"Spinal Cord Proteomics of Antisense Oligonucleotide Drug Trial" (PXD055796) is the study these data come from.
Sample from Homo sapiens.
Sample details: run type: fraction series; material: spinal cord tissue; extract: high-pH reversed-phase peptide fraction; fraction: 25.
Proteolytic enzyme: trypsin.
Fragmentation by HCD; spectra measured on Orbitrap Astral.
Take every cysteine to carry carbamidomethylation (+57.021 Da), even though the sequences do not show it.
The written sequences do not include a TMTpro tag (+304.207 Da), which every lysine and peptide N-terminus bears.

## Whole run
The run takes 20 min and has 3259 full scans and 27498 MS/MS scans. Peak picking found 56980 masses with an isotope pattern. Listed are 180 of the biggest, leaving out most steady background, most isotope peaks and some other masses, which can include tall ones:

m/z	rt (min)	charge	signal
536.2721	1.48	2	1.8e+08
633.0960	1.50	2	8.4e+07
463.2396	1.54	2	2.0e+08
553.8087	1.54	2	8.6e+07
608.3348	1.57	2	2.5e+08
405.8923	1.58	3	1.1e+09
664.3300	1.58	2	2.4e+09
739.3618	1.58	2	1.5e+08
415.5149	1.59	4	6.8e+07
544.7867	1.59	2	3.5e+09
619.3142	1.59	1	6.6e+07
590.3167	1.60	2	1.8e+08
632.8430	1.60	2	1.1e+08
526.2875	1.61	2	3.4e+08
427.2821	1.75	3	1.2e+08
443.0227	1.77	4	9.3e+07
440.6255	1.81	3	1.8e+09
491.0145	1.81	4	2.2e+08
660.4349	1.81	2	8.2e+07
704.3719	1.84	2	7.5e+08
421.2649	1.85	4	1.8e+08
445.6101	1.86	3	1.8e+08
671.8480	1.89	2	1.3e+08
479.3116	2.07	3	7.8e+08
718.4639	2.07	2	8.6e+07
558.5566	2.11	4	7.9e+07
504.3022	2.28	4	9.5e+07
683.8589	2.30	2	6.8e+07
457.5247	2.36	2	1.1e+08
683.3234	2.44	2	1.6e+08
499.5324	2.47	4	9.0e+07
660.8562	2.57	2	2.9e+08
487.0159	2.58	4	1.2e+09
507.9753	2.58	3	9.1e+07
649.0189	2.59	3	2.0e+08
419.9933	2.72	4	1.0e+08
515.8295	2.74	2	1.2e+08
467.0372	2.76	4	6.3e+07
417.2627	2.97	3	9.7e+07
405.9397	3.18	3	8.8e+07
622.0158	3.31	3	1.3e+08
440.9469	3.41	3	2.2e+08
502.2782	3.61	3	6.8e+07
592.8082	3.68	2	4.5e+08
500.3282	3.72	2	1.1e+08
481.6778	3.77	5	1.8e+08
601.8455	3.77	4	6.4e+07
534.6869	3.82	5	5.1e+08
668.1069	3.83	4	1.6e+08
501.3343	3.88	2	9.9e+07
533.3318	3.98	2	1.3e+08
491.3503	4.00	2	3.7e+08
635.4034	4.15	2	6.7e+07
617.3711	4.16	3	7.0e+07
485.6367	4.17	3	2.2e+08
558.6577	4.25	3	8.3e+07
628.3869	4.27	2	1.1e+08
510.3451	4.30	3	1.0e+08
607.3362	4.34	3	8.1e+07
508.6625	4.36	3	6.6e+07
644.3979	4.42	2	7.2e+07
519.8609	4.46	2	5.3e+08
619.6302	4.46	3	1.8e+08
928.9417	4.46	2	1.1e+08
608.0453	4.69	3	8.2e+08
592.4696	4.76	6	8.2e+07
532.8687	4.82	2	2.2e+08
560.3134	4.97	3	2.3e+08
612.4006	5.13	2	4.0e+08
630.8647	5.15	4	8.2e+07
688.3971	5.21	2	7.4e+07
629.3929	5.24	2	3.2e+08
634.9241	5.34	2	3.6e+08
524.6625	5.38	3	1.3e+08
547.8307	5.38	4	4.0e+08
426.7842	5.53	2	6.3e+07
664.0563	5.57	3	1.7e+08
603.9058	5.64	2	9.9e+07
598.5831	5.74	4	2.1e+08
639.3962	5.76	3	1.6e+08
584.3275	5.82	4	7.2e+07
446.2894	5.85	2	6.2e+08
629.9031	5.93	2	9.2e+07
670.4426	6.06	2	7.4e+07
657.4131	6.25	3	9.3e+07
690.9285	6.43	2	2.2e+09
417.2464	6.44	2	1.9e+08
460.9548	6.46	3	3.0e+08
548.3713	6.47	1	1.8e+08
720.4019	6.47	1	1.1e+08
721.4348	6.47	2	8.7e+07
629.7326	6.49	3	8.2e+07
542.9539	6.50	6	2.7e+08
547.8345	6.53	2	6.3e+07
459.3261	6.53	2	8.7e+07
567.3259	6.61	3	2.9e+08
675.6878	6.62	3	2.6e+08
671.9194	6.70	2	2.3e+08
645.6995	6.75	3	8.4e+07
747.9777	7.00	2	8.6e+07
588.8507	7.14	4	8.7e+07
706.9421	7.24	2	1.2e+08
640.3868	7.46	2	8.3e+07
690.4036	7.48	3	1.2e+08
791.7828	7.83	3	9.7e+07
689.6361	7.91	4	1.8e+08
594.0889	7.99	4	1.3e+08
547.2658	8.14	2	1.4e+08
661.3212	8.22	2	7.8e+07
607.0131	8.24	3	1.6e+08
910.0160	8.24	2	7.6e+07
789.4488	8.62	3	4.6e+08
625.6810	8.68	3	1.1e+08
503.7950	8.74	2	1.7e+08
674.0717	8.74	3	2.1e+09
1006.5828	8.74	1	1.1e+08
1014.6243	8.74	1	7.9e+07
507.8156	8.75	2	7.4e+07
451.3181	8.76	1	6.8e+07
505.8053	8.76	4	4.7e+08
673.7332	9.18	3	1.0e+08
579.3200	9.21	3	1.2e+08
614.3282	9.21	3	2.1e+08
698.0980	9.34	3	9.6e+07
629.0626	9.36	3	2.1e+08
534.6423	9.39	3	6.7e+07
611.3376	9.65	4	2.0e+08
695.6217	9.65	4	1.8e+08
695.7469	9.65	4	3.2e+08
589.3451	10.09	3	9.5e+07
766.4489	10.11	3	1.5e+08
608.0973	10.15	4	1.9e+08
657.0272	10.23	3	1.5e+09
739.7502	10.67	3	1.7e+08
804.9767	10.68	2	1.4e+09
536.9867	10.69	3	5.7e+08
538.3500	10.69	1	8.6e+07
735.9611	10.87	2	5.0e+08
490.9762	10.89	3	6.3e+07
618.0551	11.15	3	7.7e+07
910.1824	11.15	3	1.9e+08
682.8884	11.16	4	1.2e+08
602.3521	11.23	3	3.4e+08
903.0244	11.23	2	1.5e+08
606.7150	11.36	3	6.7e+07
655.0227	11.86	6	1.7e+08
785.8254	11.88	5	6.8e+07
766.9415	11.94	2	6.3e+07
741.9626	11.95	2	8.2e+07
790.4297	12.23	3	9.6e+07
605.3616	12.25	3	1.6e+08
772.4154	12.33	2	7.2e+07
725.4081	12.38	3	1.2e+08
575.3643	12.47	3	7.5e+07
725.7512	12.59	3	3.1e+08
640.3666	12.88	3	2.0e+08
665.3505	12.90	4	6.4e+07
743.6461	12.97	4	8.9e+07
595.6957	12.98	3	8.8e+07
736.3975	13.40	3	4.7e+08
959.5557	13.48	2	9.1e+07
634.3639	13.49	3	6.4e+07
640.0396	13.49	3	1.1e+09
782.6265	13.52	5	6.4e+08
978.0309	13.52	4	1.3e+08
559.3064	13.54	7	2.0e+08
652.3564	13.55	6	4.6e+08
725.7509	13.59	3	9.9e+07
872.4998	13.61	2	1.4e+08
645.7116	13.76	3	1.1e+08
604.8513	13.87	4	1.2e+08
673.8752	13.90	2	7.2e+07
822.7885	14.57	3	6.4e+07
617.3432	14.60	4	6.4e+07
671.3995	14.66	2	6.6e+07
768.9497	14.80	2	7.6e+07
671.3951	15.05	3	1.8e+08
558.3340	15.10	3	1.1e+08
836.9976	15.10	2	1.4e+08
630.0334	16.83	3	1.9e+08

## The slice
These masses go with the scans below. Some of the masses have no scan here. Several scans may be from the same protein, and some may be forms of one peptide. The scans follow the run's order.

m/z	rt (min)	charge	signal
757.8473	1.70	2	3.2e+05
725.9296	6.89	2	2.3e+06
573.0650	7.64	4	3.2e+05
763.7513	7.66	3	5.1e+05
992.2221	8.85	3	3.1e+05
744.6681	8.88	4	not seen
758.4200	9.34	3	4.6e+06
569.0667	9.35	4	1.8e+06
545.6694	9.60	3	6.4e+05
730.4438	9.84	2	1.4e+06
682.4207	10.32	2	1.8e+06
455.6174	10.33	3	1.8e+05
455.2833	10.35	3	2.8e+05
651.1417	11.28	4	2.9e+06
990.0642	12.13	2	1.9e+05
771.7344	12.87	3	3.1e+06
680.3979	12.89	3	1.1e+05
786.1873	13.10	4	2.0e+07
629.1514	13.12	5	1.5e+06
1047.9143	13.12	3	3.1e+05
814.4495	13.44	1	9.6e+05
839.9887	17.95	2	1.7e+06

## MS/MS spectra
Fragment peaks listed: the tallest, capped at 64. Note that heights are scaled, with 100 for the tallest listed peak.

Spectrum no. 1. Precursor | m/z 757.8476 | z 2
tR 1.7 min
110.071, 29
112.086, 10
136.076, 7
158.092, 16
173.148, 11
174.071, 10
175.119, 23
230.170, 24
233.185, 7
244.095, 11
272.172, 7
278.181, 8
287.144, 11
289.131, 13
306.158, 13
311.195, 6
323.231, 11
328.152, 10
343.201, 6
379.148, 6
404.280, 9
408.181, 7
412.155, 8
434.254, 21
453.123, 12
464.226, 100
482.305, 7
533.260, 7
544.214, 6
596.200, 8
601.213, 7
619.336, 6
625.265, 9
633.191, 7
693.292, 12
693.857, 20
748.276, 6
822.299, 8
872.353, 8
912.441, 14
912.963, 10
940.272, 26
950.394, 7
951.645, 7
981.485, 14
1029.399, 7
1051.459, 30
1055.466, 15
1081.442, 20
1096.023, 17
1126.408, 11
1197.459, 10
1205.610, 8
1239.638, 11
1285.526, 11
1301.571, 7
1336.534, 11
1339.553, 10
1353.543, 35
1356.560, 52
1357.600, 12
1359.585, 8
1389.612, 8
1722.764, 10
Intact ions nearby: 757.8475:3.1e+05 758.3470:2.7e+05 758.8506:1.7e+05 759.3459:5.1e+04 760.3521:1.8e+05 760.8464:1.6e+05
Peak labels: 175.12 = y1 +R, 306.16 = y2 +M, 464.23 = y4 +AS, 693.29 = y6 +ND, 950.39 = y8 +QE, 1081.44 = y9 +M, 434.25 = b1 +E, 1051.46 = b6, 158.09 = y1-NH3, 289.13 = y2-NH3, 112.09 = immonium R-NH3
Putative IDs:
- EMQENDASMR | very strong
Protein: Cytochrome b-c1 complex subunit 1, mitochondrial (UQCRC1, P31930)

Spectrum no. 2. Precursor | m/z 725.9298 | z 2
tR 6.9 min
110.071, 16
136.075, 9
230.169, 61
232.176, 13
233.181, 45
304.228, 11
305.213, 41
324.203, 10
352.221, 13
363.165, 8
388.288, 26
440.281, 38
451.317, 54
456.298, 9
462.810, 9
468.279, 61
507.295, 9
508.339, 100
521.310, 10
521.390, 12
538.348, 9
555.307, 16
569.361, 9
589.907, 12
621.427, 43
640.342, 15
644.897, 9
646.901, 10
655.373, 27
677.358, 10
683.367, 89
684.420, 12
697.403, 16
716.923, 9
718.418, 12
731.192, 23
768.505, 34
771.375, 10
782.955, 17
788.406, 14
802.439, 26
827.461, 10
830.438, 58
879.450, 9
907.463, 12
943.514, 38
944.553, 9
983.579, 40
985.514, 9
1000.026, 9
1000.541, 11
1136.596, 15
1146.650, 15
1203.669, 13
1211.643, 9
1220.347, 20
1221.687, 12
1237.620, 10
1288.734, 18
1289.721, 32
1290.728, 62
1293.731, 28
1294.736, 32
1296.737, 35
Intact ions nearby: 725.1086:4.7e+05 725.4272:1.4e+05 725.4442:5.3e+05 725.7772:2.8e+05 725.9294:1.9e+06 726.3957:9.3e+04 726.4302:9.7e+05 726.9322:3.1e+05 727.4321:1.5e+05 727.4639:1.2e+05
Peak labels: 451.32 = y1 +K, 508.34 = y2 +G, 621.43 = y3 +L, 768.51 = y4 +F, 983.58 = y6 +SQ, 468.28 = b1 +Y, 555.31 = b2 +S, 683.37 = b3 +Q, 830.44 = b4 +F, 943.51 = b5 +L, 1000.54 = b6 +G, 440.28 = a1, 655.37 = a3, 802.44 = a4, 716.92 = precursor-H2O++, 363.17 = internal SQF, 136.08 = immonium Y, 305.21 = intact tag
Putative IDs:
- YSQFLGK | very strong
Protein: Glutathione S-transferase Mu 2 (GSTM2, P28161)

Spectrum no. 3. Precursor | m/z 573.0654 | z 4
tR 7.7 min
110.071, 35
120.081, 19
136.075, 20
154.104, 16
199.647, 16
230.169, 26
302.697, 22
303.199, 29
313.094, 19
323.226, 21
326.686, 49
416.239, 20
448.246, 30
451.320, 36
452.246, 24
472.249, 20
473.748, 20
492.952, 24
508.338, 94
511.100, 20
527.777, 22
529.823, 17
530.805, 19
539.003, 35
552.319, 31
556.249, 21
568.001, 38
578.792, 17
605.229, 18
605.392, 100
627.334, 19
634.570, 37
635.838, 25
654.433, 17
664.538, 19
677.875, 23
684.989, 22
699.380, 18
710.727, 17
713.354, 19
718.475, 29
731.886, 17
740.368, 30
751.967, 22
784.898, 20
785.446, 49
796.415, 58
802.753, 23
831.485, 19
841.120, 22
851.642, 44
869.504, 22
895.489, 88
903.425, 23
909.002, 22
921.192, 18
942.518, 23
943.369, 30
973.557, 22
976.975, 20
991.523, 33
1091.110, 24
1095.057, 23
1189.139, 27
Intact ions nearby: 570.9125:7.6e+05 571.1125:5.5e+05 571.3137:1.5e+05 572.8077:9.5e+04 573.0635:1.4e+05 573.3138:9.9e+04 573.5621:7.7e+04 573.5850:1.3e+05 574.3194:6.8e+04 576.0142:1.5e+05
Peak labels: 451.32 = y1 +K, 508.34 = y2 +G, 605.39 = y3 +P, 303.20 = y3++, 718.48 = y4 +L, 452.25 = b1 +M(+15.99), 796.42 = b5, 895.49 = b6 +V, 831.49 = b6-CH4SO
Putative IDs:
- M(+15.99)LSSGVCTSTVQLPGK | strong
Protein: Retinol dehydrogenase 11 (RDH11, Q8TC12)

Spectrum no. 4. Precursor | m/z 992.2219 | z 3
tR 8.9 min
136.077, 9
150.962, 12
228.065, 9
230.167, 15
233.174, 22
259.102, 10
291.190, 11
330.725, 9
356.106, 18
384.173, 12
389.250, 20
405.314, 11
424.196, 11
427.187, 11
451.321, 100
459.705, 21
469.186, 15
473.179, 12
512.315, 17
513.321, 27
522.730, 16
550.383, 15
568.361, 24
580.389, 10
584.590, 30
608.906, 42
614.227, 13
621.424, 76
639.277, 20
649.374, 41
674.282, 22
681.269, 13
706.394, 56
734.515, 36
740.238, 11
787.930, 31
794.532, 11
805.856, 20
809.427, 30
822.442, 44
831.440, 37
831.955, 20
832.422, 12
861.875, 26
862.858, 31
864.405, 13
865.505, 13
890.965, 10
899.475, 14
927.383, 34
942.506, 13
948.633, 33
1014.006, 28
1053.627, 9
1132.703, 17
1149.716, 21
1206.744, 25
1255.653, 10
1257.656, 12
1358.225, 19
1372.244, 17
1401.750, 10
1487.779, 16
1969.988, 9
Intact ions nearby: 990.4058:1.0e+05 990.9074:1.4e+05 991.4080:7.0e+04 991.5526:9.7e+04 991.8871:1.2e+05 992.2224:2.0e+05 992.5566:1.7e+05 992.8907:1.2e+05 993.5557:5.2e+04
Peak labels: 451.32 = y1 +K, 550.38 = y2 +V, 621.42 = y3 +A, 734.52 = y4 +L, 948.63 = y6 +TI, 1149.72 = y8 +SN, 794.53 = b2 +KG, 649.37 = b6++, 706.39 = b7++ +N, 787.93 = b8++ +Y, 831.44 = b9++ +S, 1132.70 = y8-NH3, 822.44 = b9-H2O++, 136.08 = immonium Y
Putative IDs:
- KGTEICNYSYSNTILAVK at M+1 | very strong
Protein: WD repeat domain phosphoinositide-interacting protein 2 (WIPI2, Q9Y4P8)

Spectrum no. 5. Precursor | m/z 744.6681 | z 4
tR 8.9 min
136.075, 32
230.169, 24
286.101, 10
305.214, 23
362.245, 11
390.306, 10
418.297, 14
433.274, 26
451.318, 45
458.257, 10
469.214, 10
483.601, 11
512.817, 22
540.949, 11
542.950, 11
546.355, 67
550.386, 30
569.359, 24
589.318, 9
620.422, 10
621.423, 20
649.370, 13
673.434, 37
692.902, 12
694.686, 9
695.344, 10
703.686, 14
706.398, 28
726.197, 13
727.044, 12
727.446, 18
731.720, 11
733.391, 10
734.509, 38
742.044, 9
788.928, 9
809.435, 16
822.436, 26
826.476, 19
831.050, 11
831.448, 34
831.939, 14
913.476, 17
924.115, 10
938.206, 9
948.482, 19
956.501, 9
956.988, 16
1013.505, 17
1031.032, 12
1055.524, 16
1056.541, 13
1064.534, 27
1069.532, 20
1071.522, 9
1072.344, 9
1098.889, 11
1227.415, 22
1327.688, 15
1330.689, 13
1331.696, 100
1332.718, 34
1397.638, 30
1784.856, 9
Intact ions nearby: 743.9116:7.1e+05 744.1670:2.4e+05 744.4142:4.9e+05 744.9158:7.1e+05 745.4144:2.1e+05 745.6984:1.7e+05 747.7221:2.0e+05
Peak labels: 451.32 = y1 +K, 550.39 = y2 +V, 621.42 = y3 +A, 734.51 = y4 +L, 512.82 = b4++, 569.36 = b5++ +I, 649.37 = b6++ +C, 706.40 = b7++ +N, 831.45 = b9++ +YS, 956.50 = b11++ +YS, 1013.51 = b12++ +N, 1031.03 = y15-H2O++, 822.44 = b9-H2O++, 1055.52 = b13-NH3++, 136.08 = immonium Y, 305.21 = intact tag
Putative IDs:
- KGTEICNYSYSNTILAVK at M+2 | very strong
Protein: WD repeat domain phosphoinositide-interacting protein 2 (WIPI2, Q9Y4P8)

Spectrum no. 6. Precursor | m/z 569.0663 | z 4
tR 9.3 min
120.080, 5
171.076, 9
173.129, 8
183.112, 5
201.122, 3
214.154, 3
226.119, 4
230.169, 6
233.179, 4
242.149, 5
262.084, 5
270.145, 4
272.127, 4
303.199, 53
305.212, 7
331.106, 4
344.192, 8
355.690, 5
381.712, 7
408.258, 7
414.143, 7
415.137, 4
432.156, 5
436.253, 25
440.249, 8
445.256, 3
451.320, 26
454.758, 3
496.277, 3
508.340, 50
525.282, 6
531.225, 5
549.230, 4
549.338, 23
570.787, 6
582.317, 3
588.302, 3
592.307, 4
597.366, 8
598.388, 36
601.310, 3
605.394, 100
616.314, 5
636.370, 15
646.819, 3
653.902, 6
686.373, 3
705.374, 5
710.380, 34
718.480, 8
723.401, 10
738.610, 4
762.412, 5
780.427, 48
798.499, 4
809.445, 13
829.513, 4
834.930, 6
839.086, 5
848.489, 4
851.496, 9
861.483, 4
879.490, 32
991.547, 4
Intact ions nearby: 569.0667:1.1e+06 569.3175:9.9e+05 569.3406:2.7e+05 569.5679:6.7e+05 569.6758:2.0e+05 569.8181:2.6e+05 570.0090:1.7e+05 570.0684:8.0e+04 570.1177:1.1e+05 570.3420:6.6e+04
Against scan 3, the neutral mass is about 16.00 Da lighter. Recurring here: scan 3's y1, y2, y3, y3++ and y4. Shifted by that mass: that scan's b1 to 436.25, b5 to 780.43, b6 to 879.49.
Peak labels: 451.32 = y1 +K, 508.34 = y2 +G, 605.39 = y3 +P, 303.20 = y3++, 718.48 = y4 +L, 436.25 = b1 +M, 549.34 = b2 +L, 636.37 = b3 +S, 723.40 = b4 +S, 780.43 = b5 +G, 879.49 = b6 +V, 829.51 = y5-NH3, 762.41 = b5-H2O, 861.48 = b6-H2O, 408.26 = a1, 851.50 = a6, 173.13 = internal LS-CO, 183.11 = internal LS-H2O, 201.12 = internal LS, 214.15 = internal QL-CO, 242.15 = internal QL, 262.08 = internal CT, 305.21 = intact tag
Putative IDs:
- MLSSGVCTSTVQLPGK | very strong
Protein: Retinol dehydrogenase 11 (RDH11, Q8TC12)
Looks chimeric with: GYGAGVVTVFK, charge 3, m/z 569.34; its peaks: 582.32 = b3, 598.39 = y2, 710.38 = b5, 798.50 = y4, 809.45 = b6

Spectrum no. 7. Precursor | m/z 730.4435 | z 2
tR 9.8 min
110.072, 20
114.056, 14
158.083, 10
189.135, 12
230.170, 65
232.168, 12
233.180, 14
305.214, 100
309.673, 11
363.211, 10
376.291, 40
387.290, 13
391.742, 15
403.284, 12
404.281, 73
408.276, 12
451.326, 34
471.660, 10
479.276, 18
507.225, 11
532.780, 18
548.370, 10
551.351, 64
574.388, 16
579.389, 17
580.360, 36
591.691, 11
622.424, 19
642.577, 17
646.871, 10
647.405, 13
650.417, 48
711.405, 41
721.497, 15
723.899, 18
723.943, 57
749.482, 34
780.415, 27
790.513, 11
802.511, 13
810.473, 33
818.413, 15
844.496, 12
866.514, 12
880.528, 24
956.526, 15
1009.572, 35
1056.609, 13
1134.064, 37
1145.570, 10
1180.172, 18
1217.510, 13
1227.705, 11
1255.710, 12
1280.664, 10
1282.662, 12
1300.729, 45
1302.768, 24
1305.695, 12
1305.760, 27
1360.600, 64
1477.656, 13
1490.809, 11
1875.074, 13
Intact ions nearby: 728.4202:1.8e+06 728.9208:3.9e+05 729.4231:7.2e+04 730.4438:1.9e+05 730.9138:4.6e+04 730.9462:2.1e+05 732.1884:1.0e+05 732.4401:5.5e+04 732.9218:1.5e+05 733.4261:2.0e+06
Peak labels: 451.33 = y1 +K, 580.36 = y2 +E, 711.41 = y3 +M, 810.47 = y4 +V, 1056.61 = y6 +FV, 404.28 = b1 +V, 551.35 = b2 +F, 650.42 = b3 +V, 749.48 = b4 +V, 880.53 = b5 +M, 1009.57 = b6 +E, 376.29 = a1, 622.42 = a3, 721.50 = a4, 305.21 = intact tag
Putative IDs:
- VFVVMEK | very strong
Protein: Serine/threonine-protein kinase D1 (PRKD1, Q15139) (or a close relative)

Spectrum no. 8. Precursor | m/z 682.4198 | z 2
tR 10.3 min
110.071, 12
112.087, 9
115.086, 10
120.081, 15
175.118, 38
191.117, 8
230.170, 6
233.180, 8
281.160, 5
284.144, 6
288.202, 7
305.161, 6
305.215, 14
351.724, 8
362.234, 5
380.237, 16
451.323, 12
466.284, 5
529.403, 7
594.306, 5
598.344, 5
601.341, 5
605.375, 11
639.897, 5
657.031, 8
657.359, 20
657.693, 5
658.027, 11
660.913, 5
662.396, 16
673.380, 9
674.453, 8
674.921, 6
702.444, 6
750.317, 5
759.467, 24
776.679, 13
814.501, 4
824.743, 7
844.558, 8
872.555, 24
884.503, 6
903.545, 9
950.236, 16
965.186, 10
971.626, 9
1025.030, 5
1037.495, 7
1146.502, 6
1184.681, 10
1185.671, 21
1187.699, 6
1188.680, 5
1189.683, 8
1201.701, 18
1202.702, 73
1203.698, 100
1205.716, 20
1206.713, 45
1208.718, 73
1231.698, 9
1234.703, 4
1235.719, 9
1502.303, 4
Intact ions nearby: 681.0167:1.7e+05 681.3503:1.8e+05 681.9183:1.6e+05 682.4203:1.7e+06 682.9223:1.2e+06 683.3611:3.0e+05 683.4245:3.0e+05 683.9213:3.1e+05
Peak labels: 175.12 = y1 +R, 605.38 = y5, 662.40 = y6 +G, 903.55 = y8 +QL, 362.23 = b1 +G, 702.44 = b4 +VQL, 759.47 = b5 +G, 872.56 = b6 +L, 971.63 = b7 +V, 305.16 = y2-NH3, 674.45 = a4, 844.56 = a6, 112.09 = immonium R-NH3, 120.08 = immonium F, 305.22 = intact tag
Putative IDs:
- GVQLGLVAFR | very strong
Protein: Mitochondrial chaperone BCS1 (BCS1L, Q9Y276)

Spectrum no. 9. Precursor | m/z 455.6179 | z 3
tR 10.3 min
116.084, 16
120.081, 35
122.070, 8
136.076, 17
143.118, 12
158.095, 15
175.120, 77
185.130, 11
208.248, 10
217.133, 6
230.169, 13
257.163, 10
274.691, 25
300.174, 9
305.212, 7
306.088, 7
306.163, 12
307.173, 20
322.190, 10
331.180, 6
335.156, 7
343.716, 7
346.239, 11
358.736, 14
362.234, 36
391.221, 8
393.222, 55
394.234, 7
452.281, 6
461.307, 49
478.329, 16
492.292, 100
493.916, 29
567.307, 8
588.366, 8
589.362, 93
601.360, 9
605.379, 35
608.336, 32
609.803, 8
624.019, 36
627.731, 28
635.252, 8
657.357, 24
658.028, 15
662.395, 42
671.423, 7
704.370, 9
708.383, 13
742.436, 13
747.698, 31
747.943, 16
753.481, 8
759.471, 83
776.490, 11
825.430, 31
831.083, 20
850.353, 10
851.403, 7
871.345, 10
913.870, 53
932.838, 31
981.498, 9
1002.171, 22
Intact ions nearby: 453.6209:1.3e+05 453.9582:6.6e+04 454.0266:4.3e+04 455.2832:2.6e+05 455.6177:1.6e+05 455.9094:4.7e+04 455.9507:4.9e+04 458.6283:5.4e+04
Peak labels: 175.12 = y1 +R, 322.19 = y2 +F, 393.22 = y3 +A, 492.29 = y4 +V, 605.38 = y5 +L, 662.40 = y6 +G, 452.28 = y8++ +QL, 362.23 = b1 +G, 461.31 = b2 +V, 589.36 = b3 +Q, 759.47 = b5 +LG, 158.10 = y1-NH3, 742.44 = b5-NH3, 120.08 = immonium F
Putative IDs:
- GVQLGLVAFR at M+1 | very strong
Protein: Mitochondrial chaperone BCS1 (BCS1L, Q9Y276)

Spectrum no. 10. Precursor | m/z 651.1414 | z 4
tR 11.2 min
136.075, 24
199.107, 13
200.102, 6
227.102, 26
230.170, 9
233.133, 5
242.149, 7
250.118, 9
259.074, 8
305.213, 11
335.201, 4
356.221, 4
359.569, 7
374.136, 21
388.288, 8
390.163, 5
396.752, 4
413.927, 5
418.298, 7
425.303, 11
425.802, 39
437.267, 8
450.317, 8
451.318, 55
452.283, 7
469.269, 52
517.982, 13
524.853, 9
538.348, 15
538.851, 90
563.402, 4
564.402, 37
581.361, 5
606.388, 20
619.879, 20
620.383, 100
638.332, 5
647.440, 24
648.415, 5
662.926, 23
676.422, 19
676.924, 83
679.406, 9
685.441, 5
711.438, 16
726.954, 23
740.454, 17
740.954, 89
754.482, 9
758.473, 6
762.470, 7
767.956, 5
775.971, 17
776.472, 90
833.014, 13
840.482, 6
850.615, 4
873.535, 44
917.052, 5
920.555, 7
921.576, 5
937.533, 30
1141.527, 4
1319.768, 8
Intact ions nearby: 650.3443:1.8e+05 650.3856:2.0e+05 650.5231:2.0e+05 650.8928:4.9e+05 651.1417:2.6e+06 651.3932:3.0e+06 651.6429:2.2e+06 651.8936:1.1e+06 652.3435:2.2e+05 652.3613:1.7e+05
Peak labels: 451.32 = y1 +K, 564.40 = y2 +L, 711.44 = y3 +M(+15.99), 356.22 = y3++, 840.48 = y4 +E, 937.53 = y5 +P, 469.27 = y5++, 418.30 = b1 +L, 425.80 = b2++ +K, 538.85 = b4++ +PE, 620.38 = b5++ +Y, 676.92 = b6++ +L, 740.95 = b7++ +Q, 776.47 = b8++ +A, 833.01 = b9++ +L, 647.44 = y3-CH4SO, 873.54 = y5-CH4SO, 767.96 = b8-NH3++, 199.11 = internal PE-CO, 200.10 = internal QA, 227.10 = internal PE, 242.15 = internal LQ, 374.14 = internal PEM(+15.99), 390.16 = internal PEY, 136.08 = immonium Y, 305.21 = intact tag
Putative IDs:
- LKPEYLQALPEM(+15.99)LK | very strong
Protein: Glutathione S-transferase Mu 2 (GSTM2, P28161)

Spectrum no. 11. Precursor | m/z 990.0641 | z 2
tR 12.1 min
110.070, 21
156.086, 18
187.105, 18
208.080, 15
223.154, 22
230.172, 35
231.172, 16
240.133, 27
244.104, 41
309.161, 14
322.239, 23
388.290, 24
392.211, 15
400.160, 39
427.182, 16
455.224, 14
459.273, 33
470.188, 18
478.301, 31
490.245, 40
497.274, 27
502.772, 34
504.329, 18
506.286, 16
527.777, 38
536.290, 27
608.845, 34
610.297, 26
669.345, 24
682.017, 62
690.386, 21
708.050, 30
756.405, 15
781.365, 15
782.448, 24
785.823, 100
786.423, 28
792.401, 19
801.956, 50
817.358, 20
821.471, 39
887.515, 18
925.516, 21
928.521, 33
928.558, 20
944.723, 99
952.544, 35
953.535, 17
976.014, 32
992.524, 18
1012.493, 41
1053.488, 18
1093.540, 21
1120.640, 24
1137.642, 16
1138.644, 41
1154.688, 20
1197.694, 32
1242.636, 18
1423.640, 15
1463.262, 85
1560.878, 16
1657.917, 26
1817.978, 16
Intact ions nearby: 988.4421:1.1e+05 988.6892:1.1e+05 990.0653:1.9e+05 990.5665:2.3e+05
Peak labels: 928.52 = y10, 1197.69 = y13 +GLV, 1560.88 = y16 +SYL, 506.29 = b2 +NS, 952.54 = b6, 1138.64 = b8 +VS, 1120.64 = b8-H2O
Putative IDs:
- NSYLGLVSLPAASVAGR | strong
Protein: Disabled homolog 2-interacting protein (DAB2IP, Q5VWQ8)

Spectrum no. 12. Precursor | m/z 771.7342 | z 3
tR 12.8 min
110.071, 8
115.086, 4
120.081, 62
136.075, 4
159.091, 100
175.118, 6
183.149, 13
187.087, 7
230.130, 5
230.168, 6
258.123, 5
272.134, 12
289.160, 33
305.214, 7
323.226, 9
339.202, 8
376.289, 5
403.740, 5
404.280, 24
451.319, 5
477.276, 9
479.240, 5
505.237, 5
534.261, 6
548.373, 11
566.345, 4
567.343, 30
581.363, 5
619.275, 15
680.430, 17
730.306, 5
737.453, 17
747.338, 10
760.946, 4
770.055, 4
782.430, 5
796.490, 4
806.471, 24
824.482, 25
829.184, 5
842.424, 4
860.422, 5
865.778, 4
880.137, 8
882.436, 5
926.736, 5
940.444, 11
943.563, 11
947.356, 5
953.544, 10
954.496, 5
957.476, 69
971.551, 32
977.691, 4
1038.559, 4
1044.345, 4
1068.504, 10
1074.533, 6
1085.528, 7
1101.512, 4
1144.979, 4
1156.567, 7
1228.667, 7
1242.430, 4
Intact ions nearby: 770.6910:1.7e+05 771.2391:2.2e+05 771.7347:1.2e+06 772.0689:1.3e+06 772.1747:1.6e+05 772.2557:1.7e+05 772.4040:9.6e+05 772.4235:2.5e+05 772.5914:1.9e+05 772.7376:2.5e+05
Peak labels: 175.12 = y1 +R, 289.16 = y2 +N, 505.24 = y4 +TD, 619.28 = y5 +N, 747.34 = y6 +Q, 860.42 = y7 +L, 957.48 = y8 +P, 479.24 = y8++, 1085.53 = y9 +Q, 1156.57 = y10 +A, 404.28 = b1 +V, 567.34 = b2 +Y, 680.43 = b3 +I, 737.45 = b4 +G, 824.48 = b5 +S, 971.55 = b6 +F, 1228.67 = b8 +WA, 272.13 = y2-NH3, 730.31 = y6-NH3, 842.42 = y7-H2O, 940.44 = y8-NH3, 1068.50 = y9-NH3, 534.26 = y9-H2O++, 806.47 = b5-H2O, 953.54 = b6-H2O, 376.29 = a1, 796.49 = a5, 230.13 = internal WA-CO, 258.12 = internal WA, 339.20 = internal QPL, 120.08 = immonium F, 136.08 = immonium Y, 159.09 = immonium W, 305.21 = intact tag
Putative IDs:
- VYIGSFWAQPLQNTDNR | very strong
Protein: EH domain-containing protein 4 (EHD4, Q9H223)

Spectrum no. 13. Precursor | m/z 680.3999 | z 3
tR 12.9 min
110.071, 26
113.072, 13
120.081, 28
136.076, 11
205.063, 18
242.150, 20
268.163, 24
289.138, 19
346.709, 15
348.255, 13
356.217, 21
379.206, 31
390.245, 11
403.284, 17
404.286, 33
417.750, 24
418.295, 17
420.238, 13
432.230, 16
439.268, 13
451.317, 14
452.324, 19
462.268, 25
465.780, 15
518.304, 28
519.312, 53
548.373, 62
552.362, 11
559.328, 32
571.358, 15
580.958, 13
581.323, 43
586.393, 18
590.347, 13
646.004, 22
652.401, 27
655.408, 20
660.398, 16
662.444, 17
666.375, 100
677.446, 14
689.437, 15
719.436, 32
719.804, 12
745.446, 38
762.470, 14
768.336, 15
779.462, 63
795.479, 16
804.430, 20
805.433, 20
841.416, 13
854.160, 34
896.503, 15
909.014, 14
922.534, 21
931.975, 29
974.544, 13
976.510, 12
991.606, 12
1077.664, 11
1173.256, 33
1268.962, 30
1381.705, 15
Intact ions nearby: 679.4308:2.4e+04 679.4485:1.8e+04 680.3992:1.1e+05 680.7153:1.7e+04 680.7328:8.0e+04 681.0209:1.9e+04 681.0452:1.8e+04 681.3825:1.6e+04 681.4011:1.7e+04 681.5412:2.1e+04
Peak labels: 451.32 = y1 +K, 548.37 = y2 +P, 922.53 = y6, 404.29 = b1 +V, 519.31 = b2 +D, 666.38 = b3 +F, 779.46 = b4 +I, 268.16 = internal PLG, 120.08 = immonium F
Putative IDs:
- VDFILQPLGM(+15.99)GPK | very strong
Protein: Carboxypeptidase Z (CPZ, Q66K79)

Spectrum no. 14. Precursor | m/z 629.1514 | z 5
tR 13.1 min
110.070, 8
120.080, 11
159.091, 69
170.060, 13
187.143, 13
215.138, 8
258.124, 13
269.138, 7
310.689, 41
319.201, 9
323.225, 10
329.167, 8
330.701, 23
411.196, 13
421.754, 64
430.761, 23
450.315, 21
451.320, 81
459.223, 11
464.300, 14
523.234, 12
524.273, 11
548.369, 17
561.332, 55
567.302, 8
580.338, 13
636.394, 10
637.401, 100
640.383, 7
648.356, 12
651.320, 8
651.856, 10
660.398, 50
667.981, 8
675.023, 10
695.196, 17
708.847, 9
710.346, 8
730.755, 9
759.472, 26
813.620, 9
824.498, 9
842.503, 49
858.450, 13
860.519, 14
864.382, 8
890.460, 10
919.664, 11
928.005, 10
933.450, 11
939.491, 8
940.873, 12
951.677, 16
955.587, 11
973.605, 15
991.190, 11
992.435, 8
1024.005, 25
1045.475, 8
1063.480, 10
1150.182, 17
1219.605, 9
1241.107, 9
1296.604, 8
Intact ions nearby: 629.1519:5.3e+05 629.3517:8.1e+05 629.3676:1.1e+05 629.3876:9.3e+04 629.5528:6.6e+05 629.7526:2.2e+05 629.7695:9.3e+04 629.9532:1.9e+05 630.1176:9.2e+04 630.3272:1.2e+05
Peak labels: 451.32 = y1 +K, 637.40 = y2 +W, 319.20 = y2++, 561.33 = b3 +AGQ, 660.40 = b4 +V, 759.47 = b5 +V, 860.52 = b6 +T, 973.61 = b7 +I, 310.69 = y2-NH3++, 842.50 = b6-H2O, 955.59 = b7-H2O, 187.14 = internal TI-CO, 215.14 = internal TI, 258.12 = internal WA, 524.27 = internal PPTDL, 110.07 = immonium H, 159.09 = immonium W
Putative IDs:
- AGQVVTIWAAGAGATHSPPTDLVWK | strong
Protein: Prelamin-A/C (LMNA, P02545)

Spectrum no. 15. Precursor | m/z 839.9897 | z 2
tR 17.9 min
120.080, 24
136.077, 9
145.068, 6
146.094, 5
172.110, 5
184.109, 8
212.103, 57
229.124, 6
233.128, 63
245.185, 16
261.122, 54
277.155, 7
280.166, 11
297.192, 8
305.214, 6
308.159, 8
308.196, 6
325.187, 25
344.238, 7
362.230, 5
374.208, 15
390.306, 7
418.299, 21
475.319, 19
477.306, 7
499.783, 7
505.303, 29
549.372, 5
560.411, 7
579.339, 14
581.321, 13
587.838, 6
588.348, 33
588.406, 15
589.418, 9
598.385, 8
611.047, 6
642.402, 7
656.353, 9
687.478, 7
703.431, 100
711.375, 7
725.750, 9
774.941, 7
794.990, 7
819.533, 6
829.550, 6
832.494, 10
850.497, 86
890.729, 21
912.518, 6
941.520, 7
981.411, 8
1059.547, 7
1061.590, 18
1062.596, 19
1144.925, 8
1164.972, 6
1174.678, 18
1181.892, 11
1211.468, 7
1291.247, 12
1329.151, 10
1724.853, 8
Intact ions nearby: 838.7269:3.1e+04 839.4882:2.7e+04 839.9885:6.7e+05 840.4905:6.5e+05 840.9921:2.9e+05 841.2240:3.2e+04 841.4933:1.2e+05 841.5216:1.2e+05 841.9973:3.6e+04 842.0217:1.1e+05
Peak labels: 245.19 = y2 +LI, 505.30 = y4 +PY, 418.30 = b1 +L, 475.32 = b2 +G, 588.41 = b3 +L, 703.43 = b4 +D, 850.50 = b5 +F, 1061.59 = b7 +PN, 1174.68 = b8 +L, 832.49 = b5-H2O, 390.31 = a1, 560.41 = a3, 325.19 = internal PNL, 374.21 = internal LPY, 120.08 = immonium F, 136.08 = immonium Y, 305.21 = intact tag, 1062.60 = b7 isotope
Putative IDs:
- LGLDFPNLPYLI | very strong
Protein: Glutathione S-transferase Mu 2 (GSTM2, P28161) (or a close relative)

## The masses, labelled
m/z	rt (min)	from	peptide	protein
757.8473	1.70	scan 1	EMQENDASMR	UQCRC1
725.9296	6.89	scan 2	YSQFLGK	GSTM2
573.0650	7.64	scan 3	M(+15.99)LSSGVCTSTVQLPGK	RDH11
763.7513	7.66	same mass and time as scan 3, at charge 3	M(+15.99)LSSGVCTSTVQLPGK	RDH11
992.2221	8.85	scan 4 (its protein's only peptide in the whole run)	KGTEICNYSYSNTILAVK at M+1	WIPI2 (rests on one peptide)
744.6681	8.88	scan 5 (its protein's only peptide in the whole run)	KGTEICNYSYSNTILAVK at M+2	WIPI2 (rests on one peptide)
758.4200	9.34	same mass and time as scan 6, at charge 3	MLSSGVCTSTVQLPGK	RDH11
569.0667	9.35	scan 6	MLSSGVCTSTVQLPGK	RDH11
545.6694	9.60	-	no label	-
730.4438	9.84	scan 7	VFVVMEK	PRKD1 (or a close relative)
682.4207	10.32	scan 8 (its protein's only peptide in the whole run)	GVQLGLVAFR	BCS1L (rests on one peptide)
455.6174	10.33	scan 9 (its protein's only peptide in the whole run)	GVQLGLVAFR at M+1	BCS1L (rests on one peptide)
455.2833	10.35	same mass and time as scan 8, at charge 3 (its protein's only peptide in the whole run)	GVQLGLVAFR	BCS1L (rests on one peptide)
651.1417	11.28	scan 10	LKPEYLQALPEM(+15.99)LK	GSTM2
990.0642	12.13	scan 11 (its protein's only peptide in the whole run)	NSYLGLVSLPAASVAGR	DAB2IP (rests on one peptide)
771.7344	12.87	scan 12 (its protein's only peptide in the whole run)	VYIGSFWAQPLQNTDNR	EHD4 (rests on one peptide)
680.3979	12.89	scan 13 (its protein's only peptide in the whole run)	VDFILQPLGM(+15.99)GPK	CPZ (rests on one peptide)
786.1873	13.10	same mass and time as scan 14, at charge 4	AGQVVTIWAAGAGATHSPPTDLVWK	LMNA
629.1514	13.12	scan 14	AGQVVTIWAAGAGATHSPPTDLVWK	LMNA
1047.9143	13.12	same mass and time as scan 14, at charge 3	AGQVVTIWAAGAGATHSPPTDLVWK	LMNA
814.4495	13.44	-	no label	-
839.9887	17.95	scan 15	LGLDFPNLPYLI	GSTM2 (or a close relative)

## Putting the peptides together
- Scans 2, 10 and 15: 3 peptides of Glutathione S-transferase Mu 2 (GSTM2, P28161). These scans cover residues 53-64, 123-136 and 138-144 of its 218 residues. 1 of the peptides could also come from a close relative.